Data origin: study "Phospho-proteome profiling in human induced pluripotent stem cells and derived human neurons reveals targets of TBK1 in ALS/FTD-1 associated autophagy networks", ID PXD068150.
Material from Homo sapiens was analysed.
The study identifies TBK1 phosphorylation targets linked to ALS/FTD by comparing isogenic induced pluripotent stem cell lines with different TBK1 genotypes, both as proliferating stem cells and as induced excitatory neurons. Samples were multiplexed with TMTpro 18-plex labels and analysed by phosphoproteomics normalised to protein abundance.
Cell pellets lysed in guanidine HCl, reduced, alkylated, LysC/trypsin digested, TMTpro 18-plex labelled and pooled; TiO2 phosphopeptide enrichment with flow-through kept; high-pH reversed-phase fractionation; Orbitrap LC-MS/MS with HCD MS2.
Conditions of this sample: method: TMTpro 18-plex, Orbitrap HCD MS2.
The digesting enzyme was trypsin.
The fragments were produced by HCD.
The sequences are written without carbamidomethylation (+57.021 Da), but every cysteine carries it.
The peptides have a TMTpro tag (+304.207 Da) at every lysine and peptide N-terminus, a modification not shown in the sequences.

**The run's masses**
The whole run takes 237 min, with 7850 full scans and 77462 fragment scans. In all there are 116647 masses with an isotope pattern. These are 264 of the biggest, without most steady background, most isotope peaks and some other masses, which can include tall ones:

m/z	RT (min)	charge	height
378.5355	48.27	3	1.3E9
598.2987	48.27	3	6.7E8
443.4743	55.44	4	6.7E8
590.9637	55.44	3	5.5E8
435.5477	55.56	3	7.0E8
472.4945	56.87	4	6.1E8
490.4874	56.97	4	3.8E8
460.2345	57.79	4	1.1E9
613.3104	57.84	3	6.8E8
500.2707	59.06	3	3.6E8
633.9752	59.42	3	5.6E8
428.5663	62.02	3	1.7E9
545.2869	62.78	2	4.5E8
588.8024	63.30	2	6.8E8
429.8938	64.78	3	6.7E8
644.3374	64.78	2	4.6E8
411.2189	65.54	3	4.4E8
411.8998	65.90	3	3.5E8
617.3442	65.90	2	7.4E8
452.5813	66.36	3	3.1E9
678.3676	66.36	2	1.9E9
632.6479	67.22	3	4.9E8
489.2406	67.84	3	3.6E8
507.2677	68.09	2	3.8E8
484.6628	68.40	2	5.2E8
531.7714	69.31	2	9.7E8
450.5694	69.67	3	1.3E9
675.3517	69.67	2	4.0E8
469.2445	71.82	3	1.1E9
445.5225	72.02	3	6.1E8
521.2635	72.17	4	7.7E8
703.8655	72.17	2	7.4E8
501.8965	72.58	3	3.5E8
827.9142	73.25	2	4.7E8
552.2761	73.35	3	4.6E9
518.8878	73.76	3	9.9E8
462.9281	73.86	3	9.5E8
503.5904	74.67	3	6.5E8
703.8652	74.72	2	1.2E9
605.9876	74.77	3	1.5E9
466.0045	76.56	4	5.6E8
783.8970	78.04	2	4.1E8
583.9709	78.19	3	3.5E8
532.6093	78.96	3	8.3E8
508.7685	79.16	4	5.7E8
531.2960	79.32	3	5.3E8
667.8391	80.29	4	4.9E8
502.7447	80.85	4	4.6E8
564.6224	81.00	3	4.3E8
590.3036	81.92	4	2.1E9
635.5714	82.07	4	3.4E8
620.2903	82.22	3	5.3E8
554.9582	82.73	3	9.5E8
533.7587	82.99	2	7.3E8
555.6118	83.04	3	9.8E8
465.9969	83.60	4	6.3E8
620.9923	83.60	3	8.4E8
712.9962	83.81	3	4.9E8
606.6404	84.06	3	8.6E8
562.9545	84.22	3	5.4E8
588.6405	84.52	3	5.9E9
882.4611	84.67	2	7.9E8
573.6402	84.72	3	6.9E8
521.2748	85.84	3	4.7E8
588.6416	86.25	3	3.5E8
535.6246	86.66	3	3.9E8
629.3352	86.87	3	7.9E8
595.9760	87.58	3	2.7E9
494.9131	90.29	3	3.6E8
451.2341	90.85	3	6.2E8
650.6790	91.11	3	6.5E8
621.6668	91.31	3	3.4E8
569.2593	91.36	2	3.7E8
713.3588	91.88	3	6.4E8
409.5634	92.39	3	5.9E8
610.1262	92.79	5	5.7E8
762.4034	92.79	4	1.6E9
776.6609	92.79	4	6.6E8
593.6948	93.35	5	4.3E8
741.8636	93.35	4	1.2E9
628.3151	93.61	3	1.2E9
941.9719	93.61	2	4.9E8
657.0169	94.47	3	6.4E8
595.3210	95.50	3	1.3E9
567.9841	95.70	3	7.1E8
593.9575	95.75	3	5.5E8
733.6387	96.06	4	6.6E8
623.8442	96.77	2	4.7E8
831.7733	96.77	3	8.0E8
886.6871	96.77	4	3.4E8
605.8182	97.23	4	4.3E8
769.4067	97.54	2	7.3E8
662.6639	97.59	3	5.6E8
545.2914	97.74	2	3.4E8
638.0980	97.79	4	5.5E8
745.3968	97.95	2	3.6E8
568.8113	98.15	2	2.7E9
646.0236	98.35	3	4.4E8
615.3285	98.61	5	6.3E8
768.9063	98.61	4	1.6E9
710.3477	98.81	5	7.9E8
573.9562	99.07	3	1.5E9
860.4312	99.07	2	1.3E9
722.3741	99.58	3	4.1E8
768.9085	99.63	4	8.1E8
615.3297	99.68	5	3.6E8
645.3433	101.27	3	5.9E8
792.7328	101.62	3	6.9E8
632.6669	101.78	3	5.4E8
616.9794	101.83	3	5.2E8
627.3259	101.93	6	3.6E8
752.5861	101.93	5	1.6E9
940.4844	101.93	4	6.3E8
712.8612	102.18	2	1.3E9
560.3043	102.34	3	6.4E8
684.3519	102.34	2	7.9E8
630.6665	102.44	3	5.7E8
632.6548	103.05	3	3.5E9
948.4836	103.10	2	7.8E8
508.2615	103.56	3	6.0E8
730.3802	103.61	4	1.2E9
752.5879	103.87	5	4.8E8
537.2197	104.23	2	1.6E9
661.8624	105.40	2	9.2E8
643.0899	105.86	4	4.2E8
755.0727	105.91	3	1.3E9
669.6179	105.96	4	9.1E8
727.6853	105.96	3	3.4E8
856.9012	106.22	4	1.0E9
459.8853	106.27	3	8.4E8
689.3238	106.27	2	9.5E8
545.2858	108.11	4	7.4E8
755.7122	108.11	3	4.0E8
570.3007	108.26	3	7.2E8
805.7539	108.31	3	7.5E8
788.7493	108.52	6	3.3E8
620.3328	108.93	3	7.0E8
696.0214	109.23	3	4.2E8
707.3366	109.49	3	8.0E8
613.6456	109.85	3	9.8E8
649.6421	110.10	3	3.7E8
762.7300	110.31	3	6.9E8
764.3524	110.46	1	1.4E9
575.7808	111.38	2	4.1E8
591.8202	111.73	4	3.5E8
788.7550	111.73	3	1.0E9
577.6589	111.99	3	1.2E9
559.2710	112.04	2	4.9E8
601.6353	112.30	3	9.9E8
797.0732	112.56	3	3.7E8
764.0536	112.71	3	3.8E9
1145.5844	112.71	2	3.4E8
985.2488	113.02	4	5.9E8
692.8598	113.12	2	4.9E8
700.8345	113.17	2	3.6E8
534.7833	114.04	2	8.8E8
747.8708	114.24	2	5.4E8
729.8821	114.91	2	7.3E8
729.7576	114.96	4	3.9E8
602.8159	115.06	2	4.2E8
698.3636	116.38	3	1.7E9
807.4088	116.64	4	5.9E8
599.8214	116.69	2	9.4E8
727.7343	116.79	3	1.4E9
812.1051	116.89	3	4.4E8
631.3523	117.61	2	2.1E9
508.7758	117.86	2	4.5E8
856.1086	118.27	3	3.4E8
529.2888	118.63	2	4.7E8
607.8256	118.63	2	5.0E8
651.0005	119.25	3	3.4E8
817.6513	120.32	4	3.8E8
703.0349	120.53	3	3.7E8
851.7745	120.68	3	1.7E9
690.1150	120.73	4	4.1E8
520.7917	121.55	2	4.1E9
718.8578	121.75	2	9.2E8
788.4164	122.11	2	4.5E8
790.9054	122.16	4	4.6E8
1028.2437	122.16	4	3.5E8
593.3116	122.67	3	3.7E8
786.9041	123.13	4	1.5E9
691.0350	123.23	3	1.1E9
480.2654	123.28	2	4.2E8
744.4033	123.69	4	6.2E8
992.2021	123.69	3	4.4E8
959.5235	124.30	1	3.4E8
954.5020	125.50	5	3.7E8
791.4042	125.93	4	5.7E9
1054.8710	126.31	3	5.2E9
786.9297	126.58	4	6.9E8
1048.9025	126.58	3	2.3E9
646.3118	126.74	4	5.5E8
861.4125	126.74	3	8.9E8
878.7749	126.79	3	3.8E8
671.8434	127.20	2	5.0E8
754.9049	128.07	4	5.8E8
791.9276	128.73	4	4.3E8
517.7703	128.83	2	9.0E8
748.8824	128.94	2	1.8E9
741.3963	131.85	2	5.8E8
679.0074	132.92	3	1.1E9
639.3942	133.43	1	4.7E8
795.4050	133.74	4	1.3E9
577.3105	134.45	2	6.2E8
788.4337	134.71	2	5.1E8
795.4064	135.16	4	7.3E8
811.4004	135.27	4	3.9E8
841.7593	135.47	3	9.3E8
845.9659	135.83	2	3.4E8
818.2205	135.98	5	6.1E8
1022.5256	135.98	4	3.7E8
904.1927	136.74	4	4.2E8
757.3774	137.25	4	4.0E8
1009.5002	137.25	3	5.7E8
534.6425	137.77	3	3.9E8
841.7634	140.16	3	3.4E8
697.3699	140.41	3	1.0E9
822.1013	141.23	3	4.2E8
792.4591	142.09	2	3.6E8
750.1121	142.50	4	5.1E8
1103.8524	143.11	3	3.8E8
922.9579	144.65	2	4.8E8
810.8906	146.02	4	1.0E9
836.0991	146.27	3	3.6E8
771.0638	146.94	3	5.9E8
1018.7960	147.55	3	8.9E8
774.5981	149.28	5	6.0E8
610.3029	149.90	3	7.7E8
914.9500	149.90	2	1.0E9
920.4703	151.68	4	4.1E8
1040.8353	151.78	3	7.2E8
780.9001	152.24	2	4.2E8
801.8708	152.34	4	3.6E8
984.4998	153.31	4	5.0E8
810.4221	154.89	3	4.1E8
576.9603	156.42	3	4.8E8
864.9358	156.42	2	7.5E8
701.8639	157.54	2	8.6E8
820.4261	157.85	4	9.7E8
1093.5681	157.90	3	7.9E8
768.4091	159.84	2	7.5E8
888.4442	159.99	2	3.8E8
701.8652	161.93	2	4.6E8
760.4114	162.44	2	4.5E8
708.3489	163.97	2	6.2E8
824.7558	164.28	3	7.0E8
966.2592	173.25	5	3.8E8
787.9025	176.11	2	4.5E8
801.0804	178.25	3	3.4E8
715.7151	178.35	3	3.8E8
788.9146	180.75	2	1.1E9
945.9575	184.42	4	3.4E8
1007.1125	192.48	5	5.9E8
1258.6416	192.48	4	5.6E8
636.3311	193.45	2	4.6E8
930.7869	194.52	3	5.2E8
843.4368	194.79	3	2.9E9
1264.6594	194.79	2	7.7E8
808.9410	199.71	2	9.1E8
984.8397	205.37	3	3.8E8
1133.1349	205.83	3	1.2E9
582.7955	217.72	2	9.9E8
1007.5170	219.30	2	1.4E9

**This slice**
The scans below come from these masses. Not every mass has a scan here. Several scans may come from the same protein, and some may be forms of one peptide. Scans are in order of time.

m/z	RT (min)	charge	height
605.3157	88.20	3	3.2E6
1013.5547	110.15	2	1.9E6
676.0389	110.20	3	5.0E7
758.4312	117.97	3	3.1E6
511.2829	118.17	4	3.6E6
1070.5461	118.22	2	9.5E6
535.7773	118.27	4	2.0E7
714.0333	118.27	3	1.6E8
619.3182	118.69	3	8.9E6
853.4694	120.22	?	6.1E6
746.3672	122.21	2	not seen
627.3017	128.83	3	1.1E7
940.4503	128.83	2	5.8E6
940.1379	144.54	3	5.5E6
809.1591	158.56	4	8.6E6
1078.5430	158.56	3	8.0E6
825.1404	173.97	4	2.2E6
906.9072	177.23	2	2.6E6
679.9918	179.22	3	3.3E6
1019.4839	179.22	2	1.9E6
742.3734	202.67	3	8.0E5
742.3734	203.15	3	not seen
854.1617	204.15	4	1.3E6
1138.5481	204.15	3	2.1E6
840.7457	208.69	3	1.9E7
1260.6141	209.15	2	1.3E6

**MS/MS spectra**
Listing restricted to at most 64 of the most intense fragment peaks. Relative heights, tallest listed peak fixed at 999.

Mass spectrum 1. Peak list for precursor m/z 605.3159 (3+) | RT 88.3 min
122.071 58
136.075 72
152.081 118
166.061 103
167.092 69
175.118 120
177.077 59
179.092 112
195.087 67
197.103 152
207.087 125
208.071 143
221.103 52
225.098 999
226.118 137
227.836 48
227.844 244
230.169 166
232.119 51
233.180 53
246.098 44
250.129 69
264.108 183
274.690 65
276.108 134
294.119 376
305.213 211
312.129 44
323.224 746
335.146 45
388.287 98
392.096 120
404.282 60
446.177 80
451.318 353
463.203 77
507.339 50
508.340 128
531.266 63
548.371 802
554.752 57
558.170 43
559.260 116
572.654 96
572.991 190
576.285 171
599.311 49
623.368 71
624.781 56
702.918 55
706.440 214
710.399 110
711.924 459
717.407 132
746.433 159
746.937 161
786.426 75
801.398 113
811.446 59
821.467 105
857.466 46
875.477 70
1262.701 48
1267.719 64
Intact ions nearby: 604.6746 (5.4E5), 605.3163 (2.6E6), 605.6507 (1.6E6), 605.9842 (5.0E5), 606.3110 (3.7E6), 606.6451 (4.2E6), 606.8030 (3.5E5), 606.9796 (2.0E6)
Peak labels:
y2 548.371
y1 451.318
y4 706.440
cleaved tag 305.213
precursor-H3PO4(3+) iso1 572.991
y5 821.467
precursor-H3PO4(3+) 572.654
y2(2+) 274.690
b7(2+) 554.752
b9-H2O(2+) 624.781
precursor-H2O(3+) 599.311
Top hit: SHS(ph)PSIDGTPK
Conf.: likely
Competing matches: SHSPS(ph)IDGTPK [long shot]
These differ only in where the modification sits.

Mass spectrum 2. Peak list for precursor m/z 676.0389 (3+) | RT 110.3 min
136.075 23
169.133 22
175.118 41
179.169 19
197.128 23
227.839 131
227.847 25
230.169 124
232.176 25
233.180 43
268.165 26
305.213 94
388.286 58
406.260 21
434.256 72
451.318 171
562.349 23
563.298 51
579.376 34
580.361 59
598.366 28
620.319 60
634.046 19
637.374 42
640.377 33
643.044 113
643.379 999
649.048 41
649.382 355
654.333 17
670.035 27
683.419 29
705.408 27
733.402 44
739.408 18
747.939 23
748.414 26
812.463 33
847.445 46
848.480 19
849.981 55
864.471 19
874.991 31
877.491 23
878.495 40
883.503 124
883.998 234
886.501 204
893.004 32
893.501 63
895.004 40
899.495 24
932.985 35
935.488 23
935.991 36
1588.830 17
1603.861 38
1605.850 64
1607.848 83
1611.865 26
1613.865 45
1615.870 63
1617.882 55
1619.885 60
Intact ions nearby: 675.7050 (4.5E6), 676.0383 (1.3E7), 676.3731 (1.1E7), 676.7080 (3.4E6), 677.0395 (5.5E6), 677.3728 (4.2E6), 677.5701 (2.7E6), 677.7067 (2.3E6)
Peak labels:
precursor-H3PO4(3+) 643.379
y3-H3PO4 649.382
y1 451.318
cleaved tag 305.213
b1 434.256
b3 620.319
y2 580.361
b2 563.298
b5 847.445
b4 733.402
b6(2+) 640.377
y7-H3PO4(2+) 683.419
y5-H3PO4(2+) 598.366
precursor-H2O(3+) 670.035
a4 705.408
y8-H3PO4(2+) 747.939
y2-H2O 562.349
a1 406.260
b8-H3PO4(2+) 739.408
Top hit: EEGINKS(ph)EK
Conf.: near certain
Competing matches: none

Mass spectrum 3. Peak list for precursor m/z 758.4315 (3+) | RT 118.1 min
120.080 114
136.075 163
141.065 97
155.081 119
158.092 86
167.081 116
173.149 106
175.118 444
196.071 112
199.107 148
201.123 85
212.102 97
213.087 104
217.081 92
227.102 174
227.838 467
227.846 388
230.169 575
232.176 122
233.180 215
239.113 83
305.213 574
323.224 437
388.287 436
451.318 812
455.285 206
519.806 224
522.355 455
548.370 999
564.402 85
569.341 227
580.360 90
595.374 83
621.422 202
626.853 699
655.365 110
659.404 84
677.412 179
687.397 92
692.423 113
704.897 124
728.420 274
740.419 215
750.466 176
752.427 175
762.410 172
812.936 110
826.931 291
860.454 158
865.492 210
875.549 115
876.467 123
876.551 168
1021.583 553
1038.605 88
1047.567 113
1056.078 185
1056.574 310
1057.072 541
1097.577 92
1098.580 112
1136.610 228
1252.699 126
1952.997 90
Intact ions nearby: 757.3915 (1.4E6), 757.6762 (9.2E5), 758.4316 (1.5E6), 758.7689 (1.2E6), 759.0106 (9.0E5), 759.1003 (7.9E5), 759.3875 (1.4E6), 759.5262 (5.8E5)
Peak labels:
y1 451.318
b6(2+) 626.853
cleaved tag 305.213
y7 1021.583
y2 522.355
b10(2+) 826.931
y8 1136.610
b5(2+) 569.341
b4(2+) 519.806
y5 865.492
b3(2+) 455.285
y3 621.422
y4 750.466
precursor-H2O(3+) 752.427
b9(2+) 762.410
b6 1252.699
b8(2+) 704.897
b11(2+) 876.467
b7(2+) 655.365
b4 1038.605
Top hit: KGDEVDGVDEVAK
Conf.: near certain
Competing matches: none

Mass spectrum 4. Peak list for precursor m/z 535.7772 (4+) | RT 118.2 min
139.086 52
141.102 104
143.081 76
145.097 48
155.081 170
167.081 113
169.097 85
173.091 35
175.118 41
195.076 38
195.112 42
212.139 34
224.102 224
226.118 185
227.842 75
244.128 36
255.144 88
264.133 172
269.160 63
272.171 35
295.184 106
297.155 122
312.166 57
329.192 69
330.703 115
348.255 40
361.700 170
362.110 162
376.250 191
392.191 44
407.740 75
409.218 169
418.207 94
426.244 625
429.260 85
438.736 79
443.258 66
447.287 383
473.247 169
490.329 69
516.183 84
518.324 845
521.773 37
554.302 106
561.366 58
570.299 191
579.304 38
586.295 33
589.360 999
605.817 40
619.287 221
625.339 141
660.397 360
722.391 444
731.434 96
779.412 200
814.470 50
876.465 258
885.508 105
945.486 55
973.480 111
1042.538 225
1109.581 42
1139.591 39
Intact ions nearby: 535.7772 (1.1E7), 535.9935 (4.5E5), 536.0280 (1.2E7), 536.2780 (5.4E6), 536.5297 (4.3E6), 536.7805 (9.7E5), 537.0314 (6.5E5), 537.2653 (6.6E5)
Peak labels:
b4 589.360
b3 518.324
y4 426.244
y7 722.391
b2 447.287
b5 660.397
y9 876.465
y11-H3PO4 1042.538
y12(2+) 619.287
y8 779.412
y12-H3PO4(2+) 570.299
b1 376.250
int(QP) 226.118
y7(2+) 361.700
int(PG) 155.081
y10-H3PO4(2+) 473.247
y4-NH3 409.218
int(PPS(ph)) 362.110
y6 625.339
int(PAQ) 297.155
y5 554.302
b8-H2O 885.508
int(AP-CO) 141.102
b6 731.434
y2-NH3 255.144
int(AP) 169.097
int(PPS(ph)PG) 516.183
y9(2+) 438.736
int(AA) 143.081
a3 490.329
y3 329.192
a4 561.366
y3-NH3 312.166
y10-H3PO4 945.486
b7-H2O 814.470
int(AT-CO) 145.097
int(PP) 195.112
y1 175.118
y13-H3PO4(2+) 605.817
a1 348.255
y12-H3PO4 1139.591
y11-H3PO4(2+) 521.773
int(AAT) 244.128
int(AT) 173.091
y2 272.171
Top hit: AAAAAATAPPS(ph)PGPAQPGPR
Conf.: near certain
Competing matches: none

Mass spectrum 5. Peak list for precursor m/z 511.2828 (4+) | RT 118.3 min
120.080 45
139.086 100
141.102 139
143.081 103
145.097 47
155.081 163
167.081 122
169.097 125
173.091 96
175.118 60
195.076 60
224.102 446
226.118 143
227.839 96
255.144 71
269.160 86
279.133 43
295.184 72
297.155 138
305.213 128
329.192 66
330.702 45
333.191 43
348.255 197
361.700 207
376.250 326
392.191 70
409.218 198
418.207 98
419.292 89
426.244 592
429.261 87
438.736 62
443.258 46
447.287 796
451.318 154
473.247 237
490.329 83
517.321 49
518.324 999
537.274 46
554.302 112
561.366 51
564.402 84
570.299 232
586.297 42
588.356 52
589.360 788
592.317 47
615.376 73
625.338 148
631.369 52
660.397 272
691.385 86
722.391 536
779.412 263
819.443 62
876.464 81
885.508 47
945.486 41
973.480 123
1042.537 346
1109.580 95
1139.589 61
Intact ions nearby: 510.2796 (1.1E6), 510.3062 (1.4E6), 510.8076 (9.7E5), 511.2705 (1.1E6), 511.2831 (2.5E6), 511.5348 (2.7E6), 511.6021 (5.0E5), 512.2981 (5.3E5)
Relative to scan 4, the neutral mass is about 97.98 Da lighter. Shared peaks include that scan's y4, y5, y6, y7, y7(2+), y8, y9 and y9(2+). Shifted by that mass, divided by the ion's charge: that scan's y12(2+) to 570.299.
Peak labels:
b3 518.324
b2 447.287
b4 589.360
y4 426.244
y7 722.391
int(S(-h2o)PG) 224.102
y11 1042.537
b1 376.250
b5 660.397
y8 779.412
y10(2+) 473.247
y12(2+) 570.299
y7(2+) 361.700
y4-NH3 409.218
a1 348.255
int(PG) 155.081
y6 625.338
int(QP) 226.118
int(AP-CO) 141.102
int(PAQ) 297.155
cleaved tag 305.213
int(AP) 169.097
int(PS(-h2o)) 167.081
y5 554.302
int(AA) 143.081
int(PS(-h2o)-CO) 139.086
int(PPS(-h2o)PG) 418.207
int(AT) 173.091
a2 419.292
a3 490.329
y9 876.464
y2-NH3 255.144
y3 329.192
y9(2+) 438.736
y12 1139.589
y1 175.118
a4 561.366
int(AT-CO) 145.097
b8-H2O 885.508
y5-NH3 537.274
y10 945.486
Top hit: AAAAAATAPPS(-h2o)PGPAQPGPR
Conf.: very likely
Competing matches: none

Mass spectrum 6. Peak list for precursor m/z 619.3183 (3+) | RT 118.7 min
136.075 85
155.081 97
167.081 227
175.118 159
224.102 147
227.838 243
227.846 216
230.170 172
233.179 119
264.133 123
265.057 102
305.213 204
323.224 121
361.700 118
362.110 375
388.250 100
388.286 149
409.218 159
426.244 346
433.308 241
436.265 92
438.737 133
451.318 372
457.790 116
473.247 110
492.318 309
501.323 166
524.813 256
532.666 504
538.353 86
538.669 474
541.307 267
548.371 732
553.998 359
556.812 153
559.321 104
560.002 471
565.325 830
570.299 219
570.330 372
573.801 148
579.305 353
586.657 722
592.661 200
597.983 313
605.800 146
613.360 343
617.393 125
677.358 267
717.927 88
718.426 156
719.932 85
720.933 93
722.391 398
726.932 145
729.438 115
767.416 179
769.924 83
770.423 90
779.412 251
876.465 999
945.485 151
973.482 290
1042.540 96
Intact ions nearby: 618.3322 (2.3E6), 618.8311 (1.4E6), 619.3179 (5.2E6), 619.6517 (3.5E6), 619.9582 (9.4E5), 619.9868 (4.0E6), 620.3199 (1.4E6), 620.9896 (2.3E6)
Relative to scan 4, the neutral mass is about 284.15 Da lighter. The peaks in common include scan 4's y1, y4, y7, y7(2+), y8, y9 and y9(2+).
Peak labels:
y9 876.465
precursor-H3PO4(3+) 586.657
y7 722.391
int(PPS(ph)) 362.110
y4 426.244
y8 779.412
y12-H3PO4(2+) 570.299
cleaved tag 305.213
y1 175.118
y4-NH3 409.218
y10-H3PO4 945.485
y9(2+) 438.737
y7(2+) 361.700
y10-H3PO4(2+) 473.247
y11-H3PO4 1042.540
Top hit: AATAPPS(ph)PGPAQPGPR
Conf.: likely
Competing matches: AAT(ph)APPSPGPAQPGPR [long shot]
These differ only in where the modification sits.

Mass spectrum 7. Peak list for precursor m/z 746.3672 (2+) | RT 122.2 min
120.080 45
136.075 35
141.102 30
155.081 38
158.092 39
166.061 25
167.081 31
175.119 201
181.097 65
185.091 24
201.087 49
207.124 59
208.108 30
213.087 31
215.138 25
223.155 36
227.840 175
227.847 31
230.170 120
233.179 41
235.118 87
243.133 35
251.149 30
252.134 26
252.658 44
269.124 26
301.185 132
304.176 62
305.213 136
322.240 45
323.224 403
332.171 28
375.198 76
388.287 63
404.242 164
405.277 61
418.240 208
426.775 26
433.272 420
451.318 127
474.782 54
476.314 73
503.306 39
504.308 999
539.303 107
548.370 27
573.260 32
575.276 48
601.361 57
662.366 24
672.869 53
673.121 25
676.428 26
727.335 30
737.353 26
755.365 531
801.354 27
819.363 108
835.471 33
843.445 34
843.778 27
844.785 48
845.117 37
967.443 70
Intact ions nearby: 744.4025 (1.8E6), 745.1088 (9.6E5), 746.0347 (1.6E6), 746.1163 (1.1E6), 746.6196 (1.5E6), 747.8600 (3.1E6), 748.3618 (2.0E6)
Peak labels: nothing assigned
Top hit: no peptide assigned

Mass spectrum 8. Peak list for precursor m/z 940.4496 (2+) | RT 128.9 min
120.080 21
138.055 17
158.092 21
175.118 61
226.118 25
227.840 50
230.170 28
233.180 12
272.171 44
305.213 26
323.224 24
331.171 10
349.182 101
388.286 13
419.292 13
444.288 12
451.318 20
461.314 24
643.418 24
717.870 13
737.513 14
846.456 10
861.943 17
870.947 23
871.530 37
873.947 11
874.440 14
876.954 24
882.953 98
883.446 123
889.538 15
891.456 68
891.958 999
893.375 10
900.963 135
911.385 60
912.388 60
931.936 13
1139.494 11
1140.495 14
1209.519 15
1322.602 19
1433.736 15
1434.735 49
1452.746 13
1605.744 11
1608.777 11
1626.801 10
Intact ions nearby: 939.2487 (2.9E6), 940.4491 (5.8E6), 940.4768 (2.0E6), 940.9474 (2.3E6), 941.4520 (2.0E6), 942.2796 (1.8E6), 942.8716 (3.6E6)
Peak labels:
y3 349.182
precursor-H3PO4(2+) 891.456
y1 175.118
y8 iso1 912.388
y8 911.385
b5-H3PO4 871.530
cleaved tag 305.213
b3-H3PO4 643.418
b1 461.314
y1-NH3 158.092
b10-H3PO4 1433.736
y10 iso1 1140.495
precursor-NH3(2+) 931.936
y10 1139.494
y8-H2O 893.375
y3-H2O 331.171
Top hit: RLS(ph)LDSSCLDSSR
Conf.: very likely
Competing matches: none

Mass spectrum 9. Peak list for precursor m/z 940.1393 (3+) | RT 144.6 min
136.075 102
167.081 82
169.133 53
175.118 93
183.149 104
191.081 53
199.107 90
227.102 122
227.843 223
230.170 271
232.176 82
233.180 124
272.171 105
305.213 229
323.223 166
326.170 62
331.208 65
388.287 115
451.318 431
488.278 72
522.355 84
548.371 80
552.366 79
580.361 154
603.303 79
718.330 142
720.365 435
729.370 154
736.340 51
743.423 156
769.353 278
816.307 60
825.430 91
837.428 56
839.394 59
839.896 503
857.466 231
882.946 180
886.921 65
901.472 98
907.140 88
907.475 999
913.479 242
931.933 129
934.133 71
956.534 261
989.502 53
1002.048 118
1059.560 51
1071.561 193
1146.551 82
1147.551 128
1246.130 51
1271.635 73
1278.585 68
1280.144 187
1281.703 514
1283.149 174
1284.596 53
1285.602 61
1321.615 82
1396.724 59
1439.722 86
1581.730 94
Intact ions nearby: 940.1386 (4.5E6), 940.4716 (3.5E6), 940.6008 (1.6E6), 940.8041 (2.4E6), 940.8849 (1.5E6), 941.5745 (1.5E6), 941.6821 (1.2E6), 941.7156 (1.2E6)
Peak labels:
precursor-H3PO4(3+) 907.475
y8 1281.703
b9-H3PO4(2+) 720.365
y1 451.318
b9(2+) 769.353
y5 956.534
y4 857.466
cleaved tag 305.213
y6 1071.561
b12-H3PO4(2+) 882.946
y3 743.423
y2 580.361
b5-H3PO4 718.330
b12(2+) 931.933
y12(2+) 1002.048
imm Y 136.075
b11-H3PO4(2+) 825.430
b9-H3PO4 1439.722
b4-H3PO4 603.303
b3-H3PO4 488.278
precursor-H2O(3+) 934.133
int(DPI) 326.170
b5 816.307
y9 1396.724
b14-H3PO4(2+) 989.502
y13(2+) 1059.560
Top hit: GGS(ph)DDSSKDPIDVNYEK
Conf.: near certain
Competing matches: none

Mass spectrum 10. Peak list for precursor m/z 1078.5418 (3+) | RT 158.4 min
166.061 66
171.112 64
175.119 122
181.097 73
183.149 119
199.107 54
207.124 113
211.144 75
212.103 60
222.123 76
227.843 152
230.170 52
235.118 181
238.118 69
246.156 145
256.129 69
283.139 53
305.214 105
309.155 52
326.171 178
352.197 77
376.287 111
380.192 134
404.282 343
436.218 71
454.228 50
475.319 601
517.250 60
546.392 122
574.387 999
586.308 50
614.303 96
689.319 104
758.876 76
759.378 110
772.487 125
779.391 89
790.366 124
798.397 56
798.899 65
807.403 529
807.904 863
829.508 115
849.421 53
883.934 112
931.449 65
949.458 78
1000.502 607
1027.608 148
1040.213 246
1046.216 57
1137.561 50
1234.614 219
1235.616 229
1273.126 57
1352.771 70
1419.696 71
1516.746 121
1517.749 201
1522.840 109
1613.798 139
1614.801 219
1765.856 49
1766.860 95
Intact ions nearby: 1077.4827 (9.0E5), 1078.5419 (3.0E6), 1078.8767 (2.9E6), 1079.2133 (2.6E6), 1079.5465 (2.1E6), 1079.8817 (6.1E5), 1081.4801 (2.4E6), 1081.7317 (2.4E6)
Peak labels:
b3 574.387
y16(2+) iso1 807.904
y9 1000.502
b2 475.319
y16(2+) 807.403
b1 404.282
y11 iso1 1235.616
y16 iso1 1614.801
y11 1234.614
y15 iso1 1517.749
int(PH) 235.118
int(PLD) 326.171
b8 1027.608
y2 246.156
y16 1613.798
int(PPGGA) 380.192
b5 772.487
y7 790.366
a3 546.392
y1 175.119
y15 1516.746
int(PL-CO) 183.149
b6 829.508
int(PH-CO) 207.124
a1 376.287
y15(2+) iso1 759.378
b13-H3PO4 1522.840
cleaved tag 305.214
y6 689.319
y15(2+) 758.876
int(PL) 211.144
int(PT-H2O) 181.097
y14 1419.696
b11 1352.771
int(PTG) 256.129
int(PTG-H2O) 238.118
y16-H2O(2+) iso1 798.899
int(AV) 171.112
int(PGG) 212.103
int(PGGAPH) 517.250
y16-H2O(2+) 798.397
int(PT) 199.107
int(PGGA) 283.139
int(PPGG) 309.155
int(PTGPT) 454.228
y10 1137.561
Top hit: VAVPTGPTPLDST(ph)PPGGAPHPLTGQEEAR
Conf.: likely
Competing matches: VAVPTGPTPLDS(ph)TPPGGAPHPLTGQEEAR [long shot]
These differ only in where the modification sits.

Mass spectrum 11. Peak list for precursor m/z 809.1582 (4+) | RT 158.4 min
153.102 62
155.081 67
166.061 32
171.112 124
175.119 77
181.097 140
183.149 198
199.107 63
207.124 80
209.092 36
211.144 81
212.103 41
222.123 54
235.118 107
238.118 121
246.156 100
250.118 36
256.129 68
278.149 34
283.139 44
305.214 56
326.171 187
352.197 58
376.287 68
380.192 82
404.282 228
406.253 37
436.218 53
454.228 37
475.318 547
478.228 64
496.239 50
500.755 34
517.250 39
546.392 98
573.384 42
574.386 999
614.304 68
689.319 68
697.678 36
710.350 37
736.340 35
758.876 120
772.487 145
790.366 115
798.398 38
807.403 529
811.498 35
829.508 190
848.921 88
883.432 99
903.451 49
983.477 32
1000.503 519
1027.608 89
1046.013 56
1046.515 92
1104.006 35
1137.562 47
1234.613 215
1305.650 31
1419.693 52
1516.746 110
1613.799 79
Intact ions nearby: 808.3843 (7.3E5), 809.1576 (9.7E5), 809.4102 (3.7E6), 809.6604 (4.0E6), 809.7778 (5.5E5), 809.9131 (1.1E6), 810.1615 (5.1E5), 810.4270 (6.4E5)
Peak labels:
b3 574.386
b2 475.318
y16(2+) 807.403
y9 1000.503
b1 404.282
y11 1234.613
int(PL-CO) 183.149
b6 829.508
int(PLD) 326.171
b5 772.487
int(PT-H2O) 181.097
int(AV) 171.112
int(PTG-H2O) 238.118
y15(2+) 758.876
y7 790.366
y15 1516.746
int(PH) 235.118
y2 246.156
a3 546.392
b8 1027.608
y17-H3PO4(2+) 848.921
int(PPGGA) 380.192
int(PL) 211.144
int(PH-CO) 207.124
y16 1613.799
y1 175.119
y6 689.319
int(PTG) 256.129
a1 376.287
int(GP) 155.081
int(PT) 199.107
cleaved tag 305.214
y14 1419.693
y8 903.451
y10 1137.562
int(PGGA) 283.139
int(PGG) 212.103
int(PGGAPH) 517.250
y16-H2O(2+) 798.398
int(PTGPT) 454.228
y14(2+) 710.350
b6-H2O 811.498
y21(2+) 1104.006
y21(3+) 736.340
y9(2+) 500.755
y9-NH3 983.477
y12 1305.650
Top hit: VAVPTGPTPLDST(ph)PPGGAPHPLTGQEEAR
Conf.: very likely
Competing matches: VAVPTGPTPLDS(ph)TPPGGAPHPLTGQEEAR [long shot]
These differ only in where the modification sits.

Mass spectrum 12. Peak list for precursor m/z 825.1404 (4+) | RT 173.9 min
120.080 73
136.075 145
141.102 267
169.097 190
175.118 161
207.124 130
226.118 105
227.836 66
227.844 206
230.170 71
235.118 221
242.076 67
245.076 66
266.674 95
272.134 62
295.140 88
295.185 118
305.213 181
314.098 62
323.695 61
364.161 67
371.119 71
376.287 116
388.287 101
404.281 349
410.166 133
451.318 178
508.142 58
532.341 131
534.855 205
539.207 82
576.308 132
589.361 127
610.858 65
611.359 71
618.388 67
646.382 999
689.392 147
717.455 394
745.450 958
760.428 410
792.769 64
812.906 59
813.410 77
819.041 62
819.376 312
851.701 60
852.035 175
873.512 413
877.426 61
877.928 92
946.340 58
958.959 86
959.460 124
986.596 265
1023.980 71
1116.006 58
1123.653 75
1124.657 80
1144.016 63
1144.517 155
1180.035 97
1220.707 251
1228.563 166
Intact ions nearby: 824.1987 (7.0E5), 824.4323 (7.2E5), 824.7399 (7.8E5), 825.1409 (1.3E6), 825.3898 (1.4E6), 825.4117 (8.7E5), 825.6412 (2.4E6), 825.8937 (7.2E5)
Peak labels:
b4 646.382
b5 745.450
y8 873.512
y7 760.428
a5 717.455
b1 404.281
int(PA-CO) 141.102
y9 986.596
y11 1220.707
int(PH) 235.118
int(PA) 169.097
cleaved tag 305.213
y22(3+) iso1 852.035
y1 175.118
y20-H3PO4(2+) iso1 1144.517
y6 689.392
imm Y 136.075
y5 576.308
b2 532.341
int(PH-CO) 207.124
b3 589.361
y16(2+) iso1 959.460
a1 376.287
int(PAG) 226.118
y15(2+) iso1 877.928
y16(2+) 958.959
y10 iso1 1124.657
y14(2+) iso1 813.410
y10 1123.653
y11(2+) iso1 611.359
a4 618.388
int(DE) 245.076
y11(2+) 610.858
y20-H3PO4(2+) 1144.016
y2-NH3 272.134
y15(2+) 877.426
y22(3+) 851.701
y14(2+) 812.906
int(PAGS(ph)D) 508.142
Top hit: VQGGVPAGS(ph)DEYEDECPHLIALSSLNR
Conf.: near certain
Competing matches: none

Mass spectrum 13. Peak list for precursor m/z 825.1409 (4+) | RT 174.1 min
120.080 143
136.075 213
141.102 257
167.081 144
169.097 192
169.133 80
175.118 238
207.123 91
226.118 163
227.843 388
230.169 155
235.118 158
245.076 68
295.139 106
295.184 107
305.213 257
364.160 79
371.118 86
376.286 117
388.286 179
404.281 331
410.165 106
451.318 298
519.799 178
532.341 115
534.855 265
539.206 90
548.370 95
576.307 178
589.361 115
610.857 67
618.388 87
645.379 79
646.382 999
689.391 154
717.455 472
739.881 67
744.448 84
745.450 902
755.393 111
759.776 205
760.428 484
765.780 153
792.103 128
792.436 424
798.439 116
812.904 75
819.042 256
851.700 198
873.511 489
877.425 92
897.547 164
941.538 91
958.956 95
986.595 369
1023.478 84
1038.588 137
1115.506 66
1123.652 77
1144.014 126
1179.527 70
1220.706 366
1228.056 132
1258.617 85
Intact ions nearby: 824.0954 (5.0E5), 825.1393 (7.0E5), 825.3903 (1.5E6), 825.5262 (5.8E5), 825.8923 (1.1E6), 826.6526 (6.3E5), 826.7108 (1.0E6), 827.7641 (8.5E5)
The same precursor as scan 12 and at about the same time. Recurring here: scan 12's y9, y10, y11, y11(2+), y14(2+), y15(2+), y16(2+) and y22(3+).
Peak labels:
b4 646.382
b5 745.450
y8 873.511
y7 760.428
a5 717.455
y9 986.595
y11 1220.706
b1 404.281
cleaved tag 305.213
int(PA-CO) 141.102
y1 175.118
imm Y 136.075
y22(3+) 851.700
int(PA) 169.097
y5 576.307
int(PAG) 226.118
int(PH) 235.118
y6 689.391
y22-H3PO4(2+) 1228.056
y20-H3PO4(2+) 1144.014
a1 376.286
b2 532.341
b3 589.361
y13(2+) 755.393
y16(2+) 958.956
y15(2+) 877.425
int(PH-CO) 207.123
a4 618.388
y17(2+) 1023.478
y10 1123.652
y14(2+) 812.904
y21-H3PO4(2+) 1179.527
int(DE) 245.076
y11(2+) 610.857
y19-H3PO4(2+) 1115.506
Top hit: VQGGVPAGS(ph)DEYEDECPHLIALSSLNR
Conf.: near certain
Competing matches: none

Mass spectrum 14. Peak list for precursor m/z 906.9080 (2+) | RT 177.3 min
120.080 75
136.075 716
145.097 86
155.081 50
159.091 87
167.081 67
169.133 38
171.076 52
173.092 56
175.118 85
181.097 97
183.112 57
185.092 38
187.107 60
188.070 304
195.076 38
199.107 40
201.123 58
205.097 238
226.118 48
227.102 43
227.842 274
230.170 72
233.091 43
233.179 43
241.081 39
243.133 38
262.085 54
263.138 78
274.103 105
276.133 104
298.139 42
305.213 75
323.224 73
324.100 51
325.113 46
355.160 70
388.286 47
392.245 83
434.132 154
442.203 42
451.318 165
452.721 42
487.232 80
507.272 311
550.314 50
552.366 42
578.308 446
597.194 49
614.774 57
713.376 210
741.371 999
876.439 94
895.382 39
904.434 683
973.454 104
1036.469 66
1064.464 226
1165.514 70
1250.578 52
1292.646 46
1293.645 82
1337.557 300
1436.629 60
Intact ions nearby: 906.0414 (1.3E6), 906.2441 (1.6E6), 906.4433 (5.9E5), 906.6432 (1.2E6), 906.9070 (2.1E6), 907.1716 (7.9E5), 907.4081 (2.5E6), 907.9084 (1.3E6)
Peak labels:
b4 741.371
imm Y 136.075
b5 904.434
b3 578.308
b2 507.272
b9 1337.557
y1 205.097
b6 1064.464
a4 713.376
int(CTGD) 434.132
int(TGD) 274.103
y2 276.133
a5 876.439
imm W 159.091
int(TA-CO) 145.097
b1 392.245
cleaved tag 305.213
b7 1165.514
a6 1036.469
b10 1436.629
int(VT) 201.123
int(VT-H2O) 183.112
int(TA) 173.092
int(CT) 262.085
int(YC) 324.100
a3 550.314
int(TA-H2O) 155.081
Top hit: SDAYYCTGDVTAW
Conf.: near certain
Competing matches: none

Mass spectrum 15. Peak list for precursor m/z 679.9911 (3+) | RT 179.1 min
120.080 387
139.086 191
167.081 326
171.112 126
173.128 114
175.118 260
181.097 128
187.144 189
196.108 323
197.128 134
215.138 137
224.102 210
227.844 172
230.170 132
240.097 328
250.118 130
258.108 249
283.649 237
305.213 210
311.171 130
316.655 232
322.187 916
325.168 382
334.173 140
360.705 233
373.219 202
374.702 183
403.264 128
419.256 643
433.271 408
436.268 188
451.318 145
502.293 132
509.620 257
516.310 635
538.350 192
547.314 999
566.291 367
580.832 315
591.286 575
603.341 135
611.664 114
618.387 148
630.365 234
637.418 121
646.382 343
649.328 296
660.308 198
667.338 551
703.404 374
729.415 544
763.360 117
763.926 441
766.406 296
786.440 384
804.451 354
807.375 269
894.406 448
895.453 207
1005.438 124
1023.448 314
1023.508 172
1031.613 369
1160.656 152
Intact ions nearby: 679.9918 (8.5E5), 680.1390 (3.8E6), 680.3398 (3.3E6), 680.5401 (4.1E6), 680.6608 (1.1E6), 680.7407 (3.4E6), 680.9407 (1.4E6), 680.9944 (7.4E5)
Peak labels:
b2 547.314
y2 322.187
y5 591.286
y8-H3PO4 894.406
b1 433.271
imm F 120.080
b5-H2O 786.440
b4 703.404
b5 804.451
b3 646.382
y9-H3PO4 1023.448
y7-H3PO4 807.375
y1 175.118
cleaved tag 305.213
y6-H3PO4 660.308
a3 618.387
Top hit: QNVGTLESFS(ph)PGDFR
Conf.: near certain
Competing matches: none

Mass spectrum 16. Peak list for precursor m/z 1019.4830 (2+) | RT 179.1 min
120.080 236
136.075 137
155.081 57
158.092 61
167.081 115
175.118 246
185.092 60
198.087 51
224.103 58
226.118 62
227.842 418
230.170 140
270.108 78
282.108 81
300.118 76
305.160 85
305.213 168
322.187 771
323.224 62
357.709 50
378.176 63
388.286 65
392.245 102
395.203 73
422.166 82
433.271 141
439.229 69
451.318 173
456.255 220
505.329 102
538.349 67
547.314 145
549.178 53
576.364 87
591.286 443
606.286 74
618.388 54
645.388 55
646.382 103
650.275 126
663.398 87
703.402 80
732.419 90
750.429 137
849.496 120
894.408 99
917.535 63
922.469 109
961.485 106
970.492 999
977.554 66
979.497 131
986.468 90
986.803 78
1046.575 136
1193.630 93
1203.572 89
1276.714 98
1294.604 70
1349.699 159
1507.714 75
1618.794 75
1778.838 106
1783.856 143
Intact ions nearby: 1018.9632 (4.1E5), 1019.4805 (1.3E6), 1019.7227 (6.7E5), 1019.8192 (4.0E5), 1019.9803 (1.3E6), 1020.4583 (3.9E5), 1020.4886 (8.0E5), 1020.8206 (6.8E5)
Same neutral mass as scan 15, in a different charge state and at about the same time. Shared peaks include scan 15's b1, b2, b3, b4, y1, y2 and y5.
Peak labels:
precursor-H3PO4(2+) 970.492
y2 322.187
y5 591.286
y1 175.118
imm F 120.080
cleaved tag 305.213
b10-H3PO4 1349.699
b2 547.314
b1 433.271
b7 1046.575
b3 646.382
y8-H3PO4 894.408
y2-NH3 305.160
b4 703.402
int(PGD) 270.108
b13-H3PO4 1618.794
y14-H3PO4 1507.714
y12-H3PO4 1294.604
b6 917.535
y1-NH3 158.092
int(PG) 155.081
a3 618.388
Top hit: QNVGTLESFS(ph)PGDFR
Conf.: very likely
Competing matches: QNVGTLES(ph)FSPGDFR [long shot]
These differ only in where the modification sits.

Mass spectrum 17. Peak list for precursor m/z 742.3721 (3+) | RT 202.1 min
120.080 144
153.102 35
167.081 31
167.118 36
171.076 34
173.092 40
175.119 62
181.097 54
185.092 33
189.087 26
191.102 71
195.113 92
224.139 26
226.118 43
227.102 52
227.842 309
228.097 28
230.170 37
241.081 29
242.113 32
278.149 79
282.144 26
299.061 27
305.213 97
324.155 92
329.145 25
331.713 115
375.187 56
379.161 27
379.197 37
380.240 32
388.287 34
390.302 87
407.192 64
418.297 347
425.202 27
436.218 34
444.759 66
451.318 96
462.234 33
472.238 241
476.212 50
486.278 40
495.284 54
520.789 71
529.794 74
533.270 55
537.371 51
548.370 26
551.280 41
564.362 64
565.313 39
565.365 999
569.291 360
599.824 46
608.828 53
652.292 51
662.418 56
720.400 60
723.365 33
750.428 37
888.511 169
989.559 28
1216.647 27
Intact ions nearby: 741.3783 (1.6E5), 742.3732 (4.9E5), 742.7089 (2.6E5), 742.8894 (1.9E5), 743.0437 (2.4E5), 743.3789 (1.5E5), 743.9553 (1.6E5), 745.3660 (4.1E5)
Peak labels:
b2 565.365
y6 569.291
b1 418.297
y5 472.238
b5 888.511
imm F 120.080
cleaved tag 305.213
int(PPE) 324.155
int(PP) 195.113
a1 390.302
y2 191.102
b3 662.418
y4 375.187
int(PE) 227.102
a2 537.371
y6-H2O 551.280
y2-H2O 173.092
int(PPPS) 379.197
int(PP-CO) 167.118
int(ST-H2O) 171.076
y8-H2O 723.365
int(PS) 185.092
int(PS-H2O) 167.081
b6 989.559
b9-H3PO4 1216.647
int(PPET) 425.202
int(PPS) 282.144
int(ST) 189.087
Top hit: IFPPETS(ph)ASVAATPPPSTA
Conf.: very likely
Competing matches: none

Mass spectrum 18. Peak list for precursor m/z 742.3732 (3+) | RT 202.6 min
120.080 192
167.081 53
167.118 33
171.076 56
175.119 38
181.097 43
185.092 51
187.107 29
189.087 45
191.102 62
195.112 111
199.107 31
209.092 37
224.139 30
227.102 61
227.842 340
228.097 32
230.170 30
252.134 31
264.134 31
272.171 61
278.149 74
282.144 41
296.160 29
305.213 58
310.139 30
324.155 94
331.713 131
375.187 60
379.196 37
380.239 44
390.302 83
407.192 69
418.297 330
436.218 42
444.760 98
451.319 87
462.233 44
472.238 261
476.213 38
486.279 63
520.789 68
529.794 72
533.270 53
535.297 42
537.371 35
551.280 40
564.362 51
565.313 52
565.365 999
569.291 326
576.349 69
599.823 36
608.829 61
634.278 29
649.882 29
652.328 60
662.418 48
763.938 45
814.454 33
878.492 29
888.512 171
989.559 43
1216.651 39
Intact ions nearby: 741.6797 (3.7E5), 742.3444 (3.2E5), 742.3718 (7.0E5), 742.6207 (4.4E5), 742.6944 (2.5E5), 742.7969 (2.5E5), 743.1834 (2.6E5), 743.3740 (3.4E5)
Same precursor as scan 17. The peaks in common include that scan's b2, b3, b5, b6, y2, y4, y5 and y6.
Peak labels:
b2 565.365
b1 418.297
y6 569.291
y5 472.238
imm F 120.080
b5 888.512
int(PP) 195.112
int(PPE) 324.155
a1 390.302
int(TPP-H2O) 278.149
y2 191.102
int(PE) 227.102
y4 375.187
y7-H2O 652.328
cleaved tag 305.213
int(ST-H2O) 171.076
int(PS-H2O) 167.081
int(PS) 185.092
b3 662.418
int(ST) 189.087
b6 989.559
int(TP-H2O) 181.097
int(PPS) 282.144
y6-H2O 551.280
b9-H3PO4 1216.651
int(PPPS) 379.196
int(PE-H2O) 209.092
a2 537.371
int(PP-CO) 167.118
int(PPS-H2O) 264.134
int(TP) 199.107
int(TPP) 296.160
int(SV) 187.107
Top hit: IFPPETS(ph)ASVAATPPPSTA
Conf.: very likely
Competing matches: IFPPET(ph)SASVAATPPPSTA [long shot]
These differ only in where the modification sits.

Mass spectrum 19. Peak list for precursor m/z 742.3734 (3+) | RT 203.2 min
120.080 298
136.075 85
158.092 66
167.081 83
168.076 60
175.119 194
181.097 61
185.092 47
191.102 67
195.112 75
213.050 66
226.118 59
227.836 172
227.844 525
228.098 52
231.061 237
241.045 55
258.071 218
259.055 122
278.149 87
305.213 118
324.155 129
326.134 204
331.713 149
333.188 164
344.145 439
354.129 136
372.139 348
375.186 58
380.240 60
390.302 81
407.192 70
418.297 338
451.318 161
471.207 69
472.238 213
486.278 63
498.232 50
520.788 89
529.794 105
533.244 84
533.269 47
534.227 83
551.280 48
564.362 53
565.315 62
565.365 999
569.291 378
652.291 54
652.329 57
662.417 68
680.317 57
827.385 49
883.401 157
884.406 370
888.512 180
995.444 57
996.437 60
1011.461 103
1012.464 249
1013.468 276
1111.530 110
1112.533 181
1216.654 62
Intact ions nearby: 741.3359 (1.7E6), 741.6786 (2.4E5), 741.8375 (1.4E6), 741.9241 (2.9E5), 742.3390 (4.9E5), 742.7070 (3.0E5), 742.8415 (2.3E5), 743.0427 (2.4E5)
The same precursor as scan 18. A modification may sit on another residue here, which would move the fragments between the two sites. The peaks in common include scan 18's b1, b2, b3, b5, y2, y4, y5 and y6.
Peak labels:
b2 565.365
y6 569.291
b1 418.297
imm F 120.080
y5 472.238
b5 888.512
int(PPE) 324.155
cleaved tag 305.213
a1 390.302
b3 662.417
y2 191.102
b9-H3PO4 1216.654
y4 375.186
y7-H2O 652.329
y6-H2O 551.280
Top hit: IFPPET(ph)SASVAATPPPSTA
Conf.: very likely
Competing matches: IFPPETS(ph)ASVAATPPPSTA [long shot]
These differ only in where the modification sits.

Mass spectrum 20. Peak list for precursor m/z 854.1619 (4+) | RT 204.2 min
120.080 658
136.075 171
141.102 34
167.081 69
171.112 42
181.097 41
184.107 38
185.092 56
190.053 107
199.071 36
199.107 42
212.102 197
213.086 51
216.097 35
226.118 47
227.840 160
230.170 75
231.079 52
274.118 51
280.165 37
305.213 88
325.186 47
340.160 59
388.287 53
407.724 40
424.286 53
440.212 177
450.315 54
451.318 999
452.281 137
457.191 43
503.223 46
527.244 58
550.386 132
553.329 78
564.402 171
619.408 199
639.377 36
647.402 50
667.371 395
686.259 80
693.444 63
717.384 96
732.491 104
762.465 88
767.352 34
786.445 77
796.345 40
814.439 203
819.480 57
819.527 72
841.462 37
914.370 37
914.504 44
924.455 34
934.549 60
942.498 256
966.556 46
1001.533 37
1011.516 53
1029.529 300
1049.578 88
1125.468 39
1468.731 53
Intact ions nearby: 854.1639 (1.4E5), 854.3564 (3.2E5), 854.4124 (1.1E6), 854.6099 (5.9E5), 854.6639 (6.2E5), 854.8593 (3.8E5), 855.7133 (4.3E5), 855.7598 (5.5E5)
Peak labels:
y1 451.318
imm F 120.080
b3 667.371
b6 1029.529
b5 942.498
b4 814.439
y3-H3PO4 619.408
int(PN) 212.102
int(PNID) 440.212
b1 452.281
y2 550.386
y4-H3PO4 732.491
y3 717.384
cleaved tag 305.213
y7-H3PO4 1049.578
int(PTEEND) 686.259
b2 553.329
a4 786.445
y5-H3PO4 819.527
int(SP-H2O) 167.081
y6-H3PO4 934.549
int(SP) 185.092
b6-H2O 1011.516
a1 424.286
b10 1468.731
int(DP) 213.086
int(PNI) 325.186
a5 914.504
int(PTEE) 457.191
int(PT) 199.107
int(PT-CO) 171.112
int(PT-H2O) 181.097
int(PN-CO) 184.107
a6 1001.533
a3 639.377
int(TN) 216.097
y14-H3PO4(2+) 924.455
Top hit: FTNFQSPNIDPTEENDLDDSLS(ph)VK
Conf.: near certain
Competing matches: none

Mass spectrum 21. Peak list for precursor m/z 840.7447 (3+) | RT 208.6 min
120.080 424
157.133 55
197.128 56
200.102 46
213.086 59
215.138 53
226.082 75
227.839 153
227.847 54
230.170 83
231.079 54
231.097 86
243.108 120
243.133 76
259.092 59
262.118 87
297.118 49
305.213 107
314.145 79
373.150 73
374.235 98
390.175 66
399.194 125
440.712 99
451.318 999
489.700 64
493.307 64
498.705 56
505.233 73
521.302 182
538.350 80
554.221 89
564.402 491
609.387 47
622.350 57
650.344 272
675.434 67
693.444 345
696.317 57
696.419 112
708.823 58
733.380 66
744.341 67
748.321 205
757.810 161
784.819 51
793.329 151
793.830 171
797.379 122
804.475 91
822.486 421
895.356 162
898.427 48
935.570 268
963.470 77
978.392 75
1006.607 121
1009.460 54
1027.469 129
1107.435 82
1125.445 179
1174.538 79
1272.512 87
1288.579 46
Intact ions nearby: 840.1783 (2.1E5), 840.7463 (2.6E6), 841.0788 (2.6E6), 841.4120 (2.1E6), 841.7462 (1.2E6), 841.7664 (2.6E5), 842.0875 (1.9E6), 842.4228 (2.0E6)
Peak labels:
y1 451.318
y2 564.402
imm F 120.080
y4 822.486
y3 693.444
b3-H3PO4 650.344
y5 935.570
b3 748.321
b2-H3PO4 521.302
b6 1125.445
b4 895.356
b6-H3PO4 1027.469
b4-H3PO4 797.379
y6 1006.607
int(NQ) 243.108
cleaved tag 305.213
y4-H2O 804.475
b7 1272.512
int(FN) 262.118
int(TE) 231.097
b6-H2O 1107.435
int(NQA) 314.145
b7-H3PO4 1174.538
int(LE) 243.133
b5-H2O 978.392
y3-H2O 675.434
int(FNQ) 390.175
int(EE) 259.092
int(TE-H2O) 213.086
int(LE-CO) 215.138
b5-H3PO4 898.427
int(QA) 200.102
b8-H3PO4 1288.579
Top hit: S(ph)FEM(ox)TEFNQALEEIK
Conf.: near certain
Competing matches: none

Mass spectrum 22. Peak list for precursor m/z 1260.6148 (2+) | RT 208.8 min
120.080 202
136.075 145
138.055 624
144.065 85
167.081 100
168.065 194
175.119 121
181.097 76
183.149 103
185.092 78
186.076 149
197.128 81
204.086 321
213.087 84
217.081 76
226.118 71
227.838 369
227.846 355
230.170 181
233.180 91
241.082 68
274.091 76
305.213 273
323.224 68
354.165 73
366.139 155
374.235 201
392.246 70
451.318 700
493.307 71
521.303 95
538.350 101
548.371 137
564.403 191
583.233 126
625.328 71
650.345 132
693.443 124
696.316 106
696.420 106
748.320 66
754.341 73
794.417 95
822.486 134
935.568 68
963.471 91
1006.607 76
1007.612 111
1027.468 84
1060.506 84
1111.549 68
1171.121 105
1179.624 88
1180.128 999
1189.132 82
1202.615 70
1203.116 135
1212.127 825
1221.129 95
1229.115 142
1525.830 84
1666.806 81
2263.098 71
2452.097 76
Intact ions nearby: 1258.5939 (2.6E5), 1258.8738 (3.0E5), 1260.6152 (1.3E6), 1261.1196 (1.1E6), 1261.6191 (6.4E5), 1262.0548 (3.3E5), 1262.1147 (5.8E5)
Same neutral mass as scan 21, at another charge and at about the same time. Recurring here: scan 21's b3, y1, y2, y3, y4, y5 and y6.
Peak labels:
y1 451.318
cleaved tag 305.213
imm F 120.080
y2 564.403
y4 822.486
b3-H3PO4 650.345
y3 693.443
b2-H3PO4 521.303
b6-H3PO4 1027.468
y6 1006.607
y5 935.568
b3 748.320
Top hit: S(ph)FEM(ox)TEFNQALEEIK
Conf.: near certain
Competing matches: none

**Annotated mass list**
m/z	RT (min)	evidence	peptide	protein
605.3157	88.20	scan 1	SHS(ph)PSIDGTPK (site uncertain)	PAPOLG
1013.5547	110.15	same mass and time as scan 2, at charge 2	EEGINKS(ph)EK	PARP1
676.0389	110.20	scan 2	EEGINKS(ph)EK	PARP1
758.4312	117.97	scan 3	KGDEVDGVDEVAK	PARP1
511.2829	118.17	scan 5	AAAAAATAPPS(-h2o)PGPAQPGPR	SAMD1
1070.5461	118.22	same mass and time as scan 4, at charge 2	AAAAAATAPPS(ph)PGPAQPGPR	SAMD1
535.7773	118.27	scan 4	AAAAAATAPPS(ph)PGPAQPGPR	SAMD1
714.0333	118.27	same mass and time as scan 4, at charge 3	AAAAAATAPPS(ph)PGPAQPGPR	SAMD1
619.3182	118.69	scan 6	AATAPPS(ph)PGPAQPGPR (uncertain)	SAMD1, if the peptide is right
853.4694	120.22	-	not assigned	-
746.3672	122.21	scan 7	not assigned	-
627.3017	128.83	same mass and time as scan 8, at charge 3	RLS(ph)LDSSCLDSSR	PAPOLG
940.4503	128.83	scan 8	RLS(ph)LDSSCLDSSR	PAPOLG
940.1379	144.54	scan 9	GGS(ph)DDSSKDPIDVNYEK	PARP1
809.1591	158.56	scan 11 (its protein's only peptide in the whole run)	VAVPTGPTPLDST(ph)PPGGAPHPLTGQEEAR (site uncertain)	USP19 (rests on one peptide)
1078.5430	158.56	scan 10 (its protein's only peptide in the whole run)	VAVPTGPTPLDST(ph)PPGGAPHPLTGQEEAR (site uncertain)	USP19 (rests on one peptide)
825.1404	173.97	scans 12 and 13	VQGGVPAGS(ph)DEYEDECPHLIALSSLNR	RIOK2
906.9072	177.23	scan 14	SDAYYCTGDVTAW	PARP1
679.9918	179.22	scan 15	QNVGTLESFS(ph)PGDFR	AFTPH
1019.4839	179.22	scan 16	QNVGTLESFS(ph)PGDFR (site uncertain)	AFTPH
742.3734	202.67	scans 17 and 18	IFPPETS(ph)ASVAATPPPSTA	PARP1
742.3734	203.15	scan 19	IFPPET(ph)SASVAATPPPSTA (site uncertain)	PARP1
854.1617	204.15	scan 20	FTNFQSPNIDPTEENDLDDSLS(ph)VK	AFTPH
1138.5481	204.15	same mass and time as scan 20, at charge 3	FTNFQSPNIDPTEENDLDDSLS(ph)VK	AFTPH
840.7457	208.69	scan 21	S(ph)FEM(ox)TEFNQALEEIK	RIOK2
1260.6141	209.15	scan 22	S(ph)FEM(ox)TEFNQALEEIK	RIOK2

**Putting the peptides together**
- Scans 1 and 8: 2 peptides of Poly(A) polymerase gamma (PAPOLG, Q9BWT3). These scans cover residues 523-535 and 646-656 of its 736 residues.
- Scans 2, 3, 9, 14, 17, 18 and 19: 5 peptides of Poly [ADP-ribose] polymerase 1 (PARP1, P09874). These scans cover residues 209-221, 306-318, 356-374, 513-521 and 780-796 of its 1014 residues.
- Scans 12, 13, 21 and 22: 2 peptides of Serine/threonine-protein kinase RIO2 (RIOK2, Q9BVS4). These scans cover residues 390-404 and 434-460 of its 552 residues.
- Scans 15, 16 and 20: 2 peptides of Aftiphilin (AFTPH, Q6ULP2). These scans cover residues 142-156 and 390-413 of its 936 residues.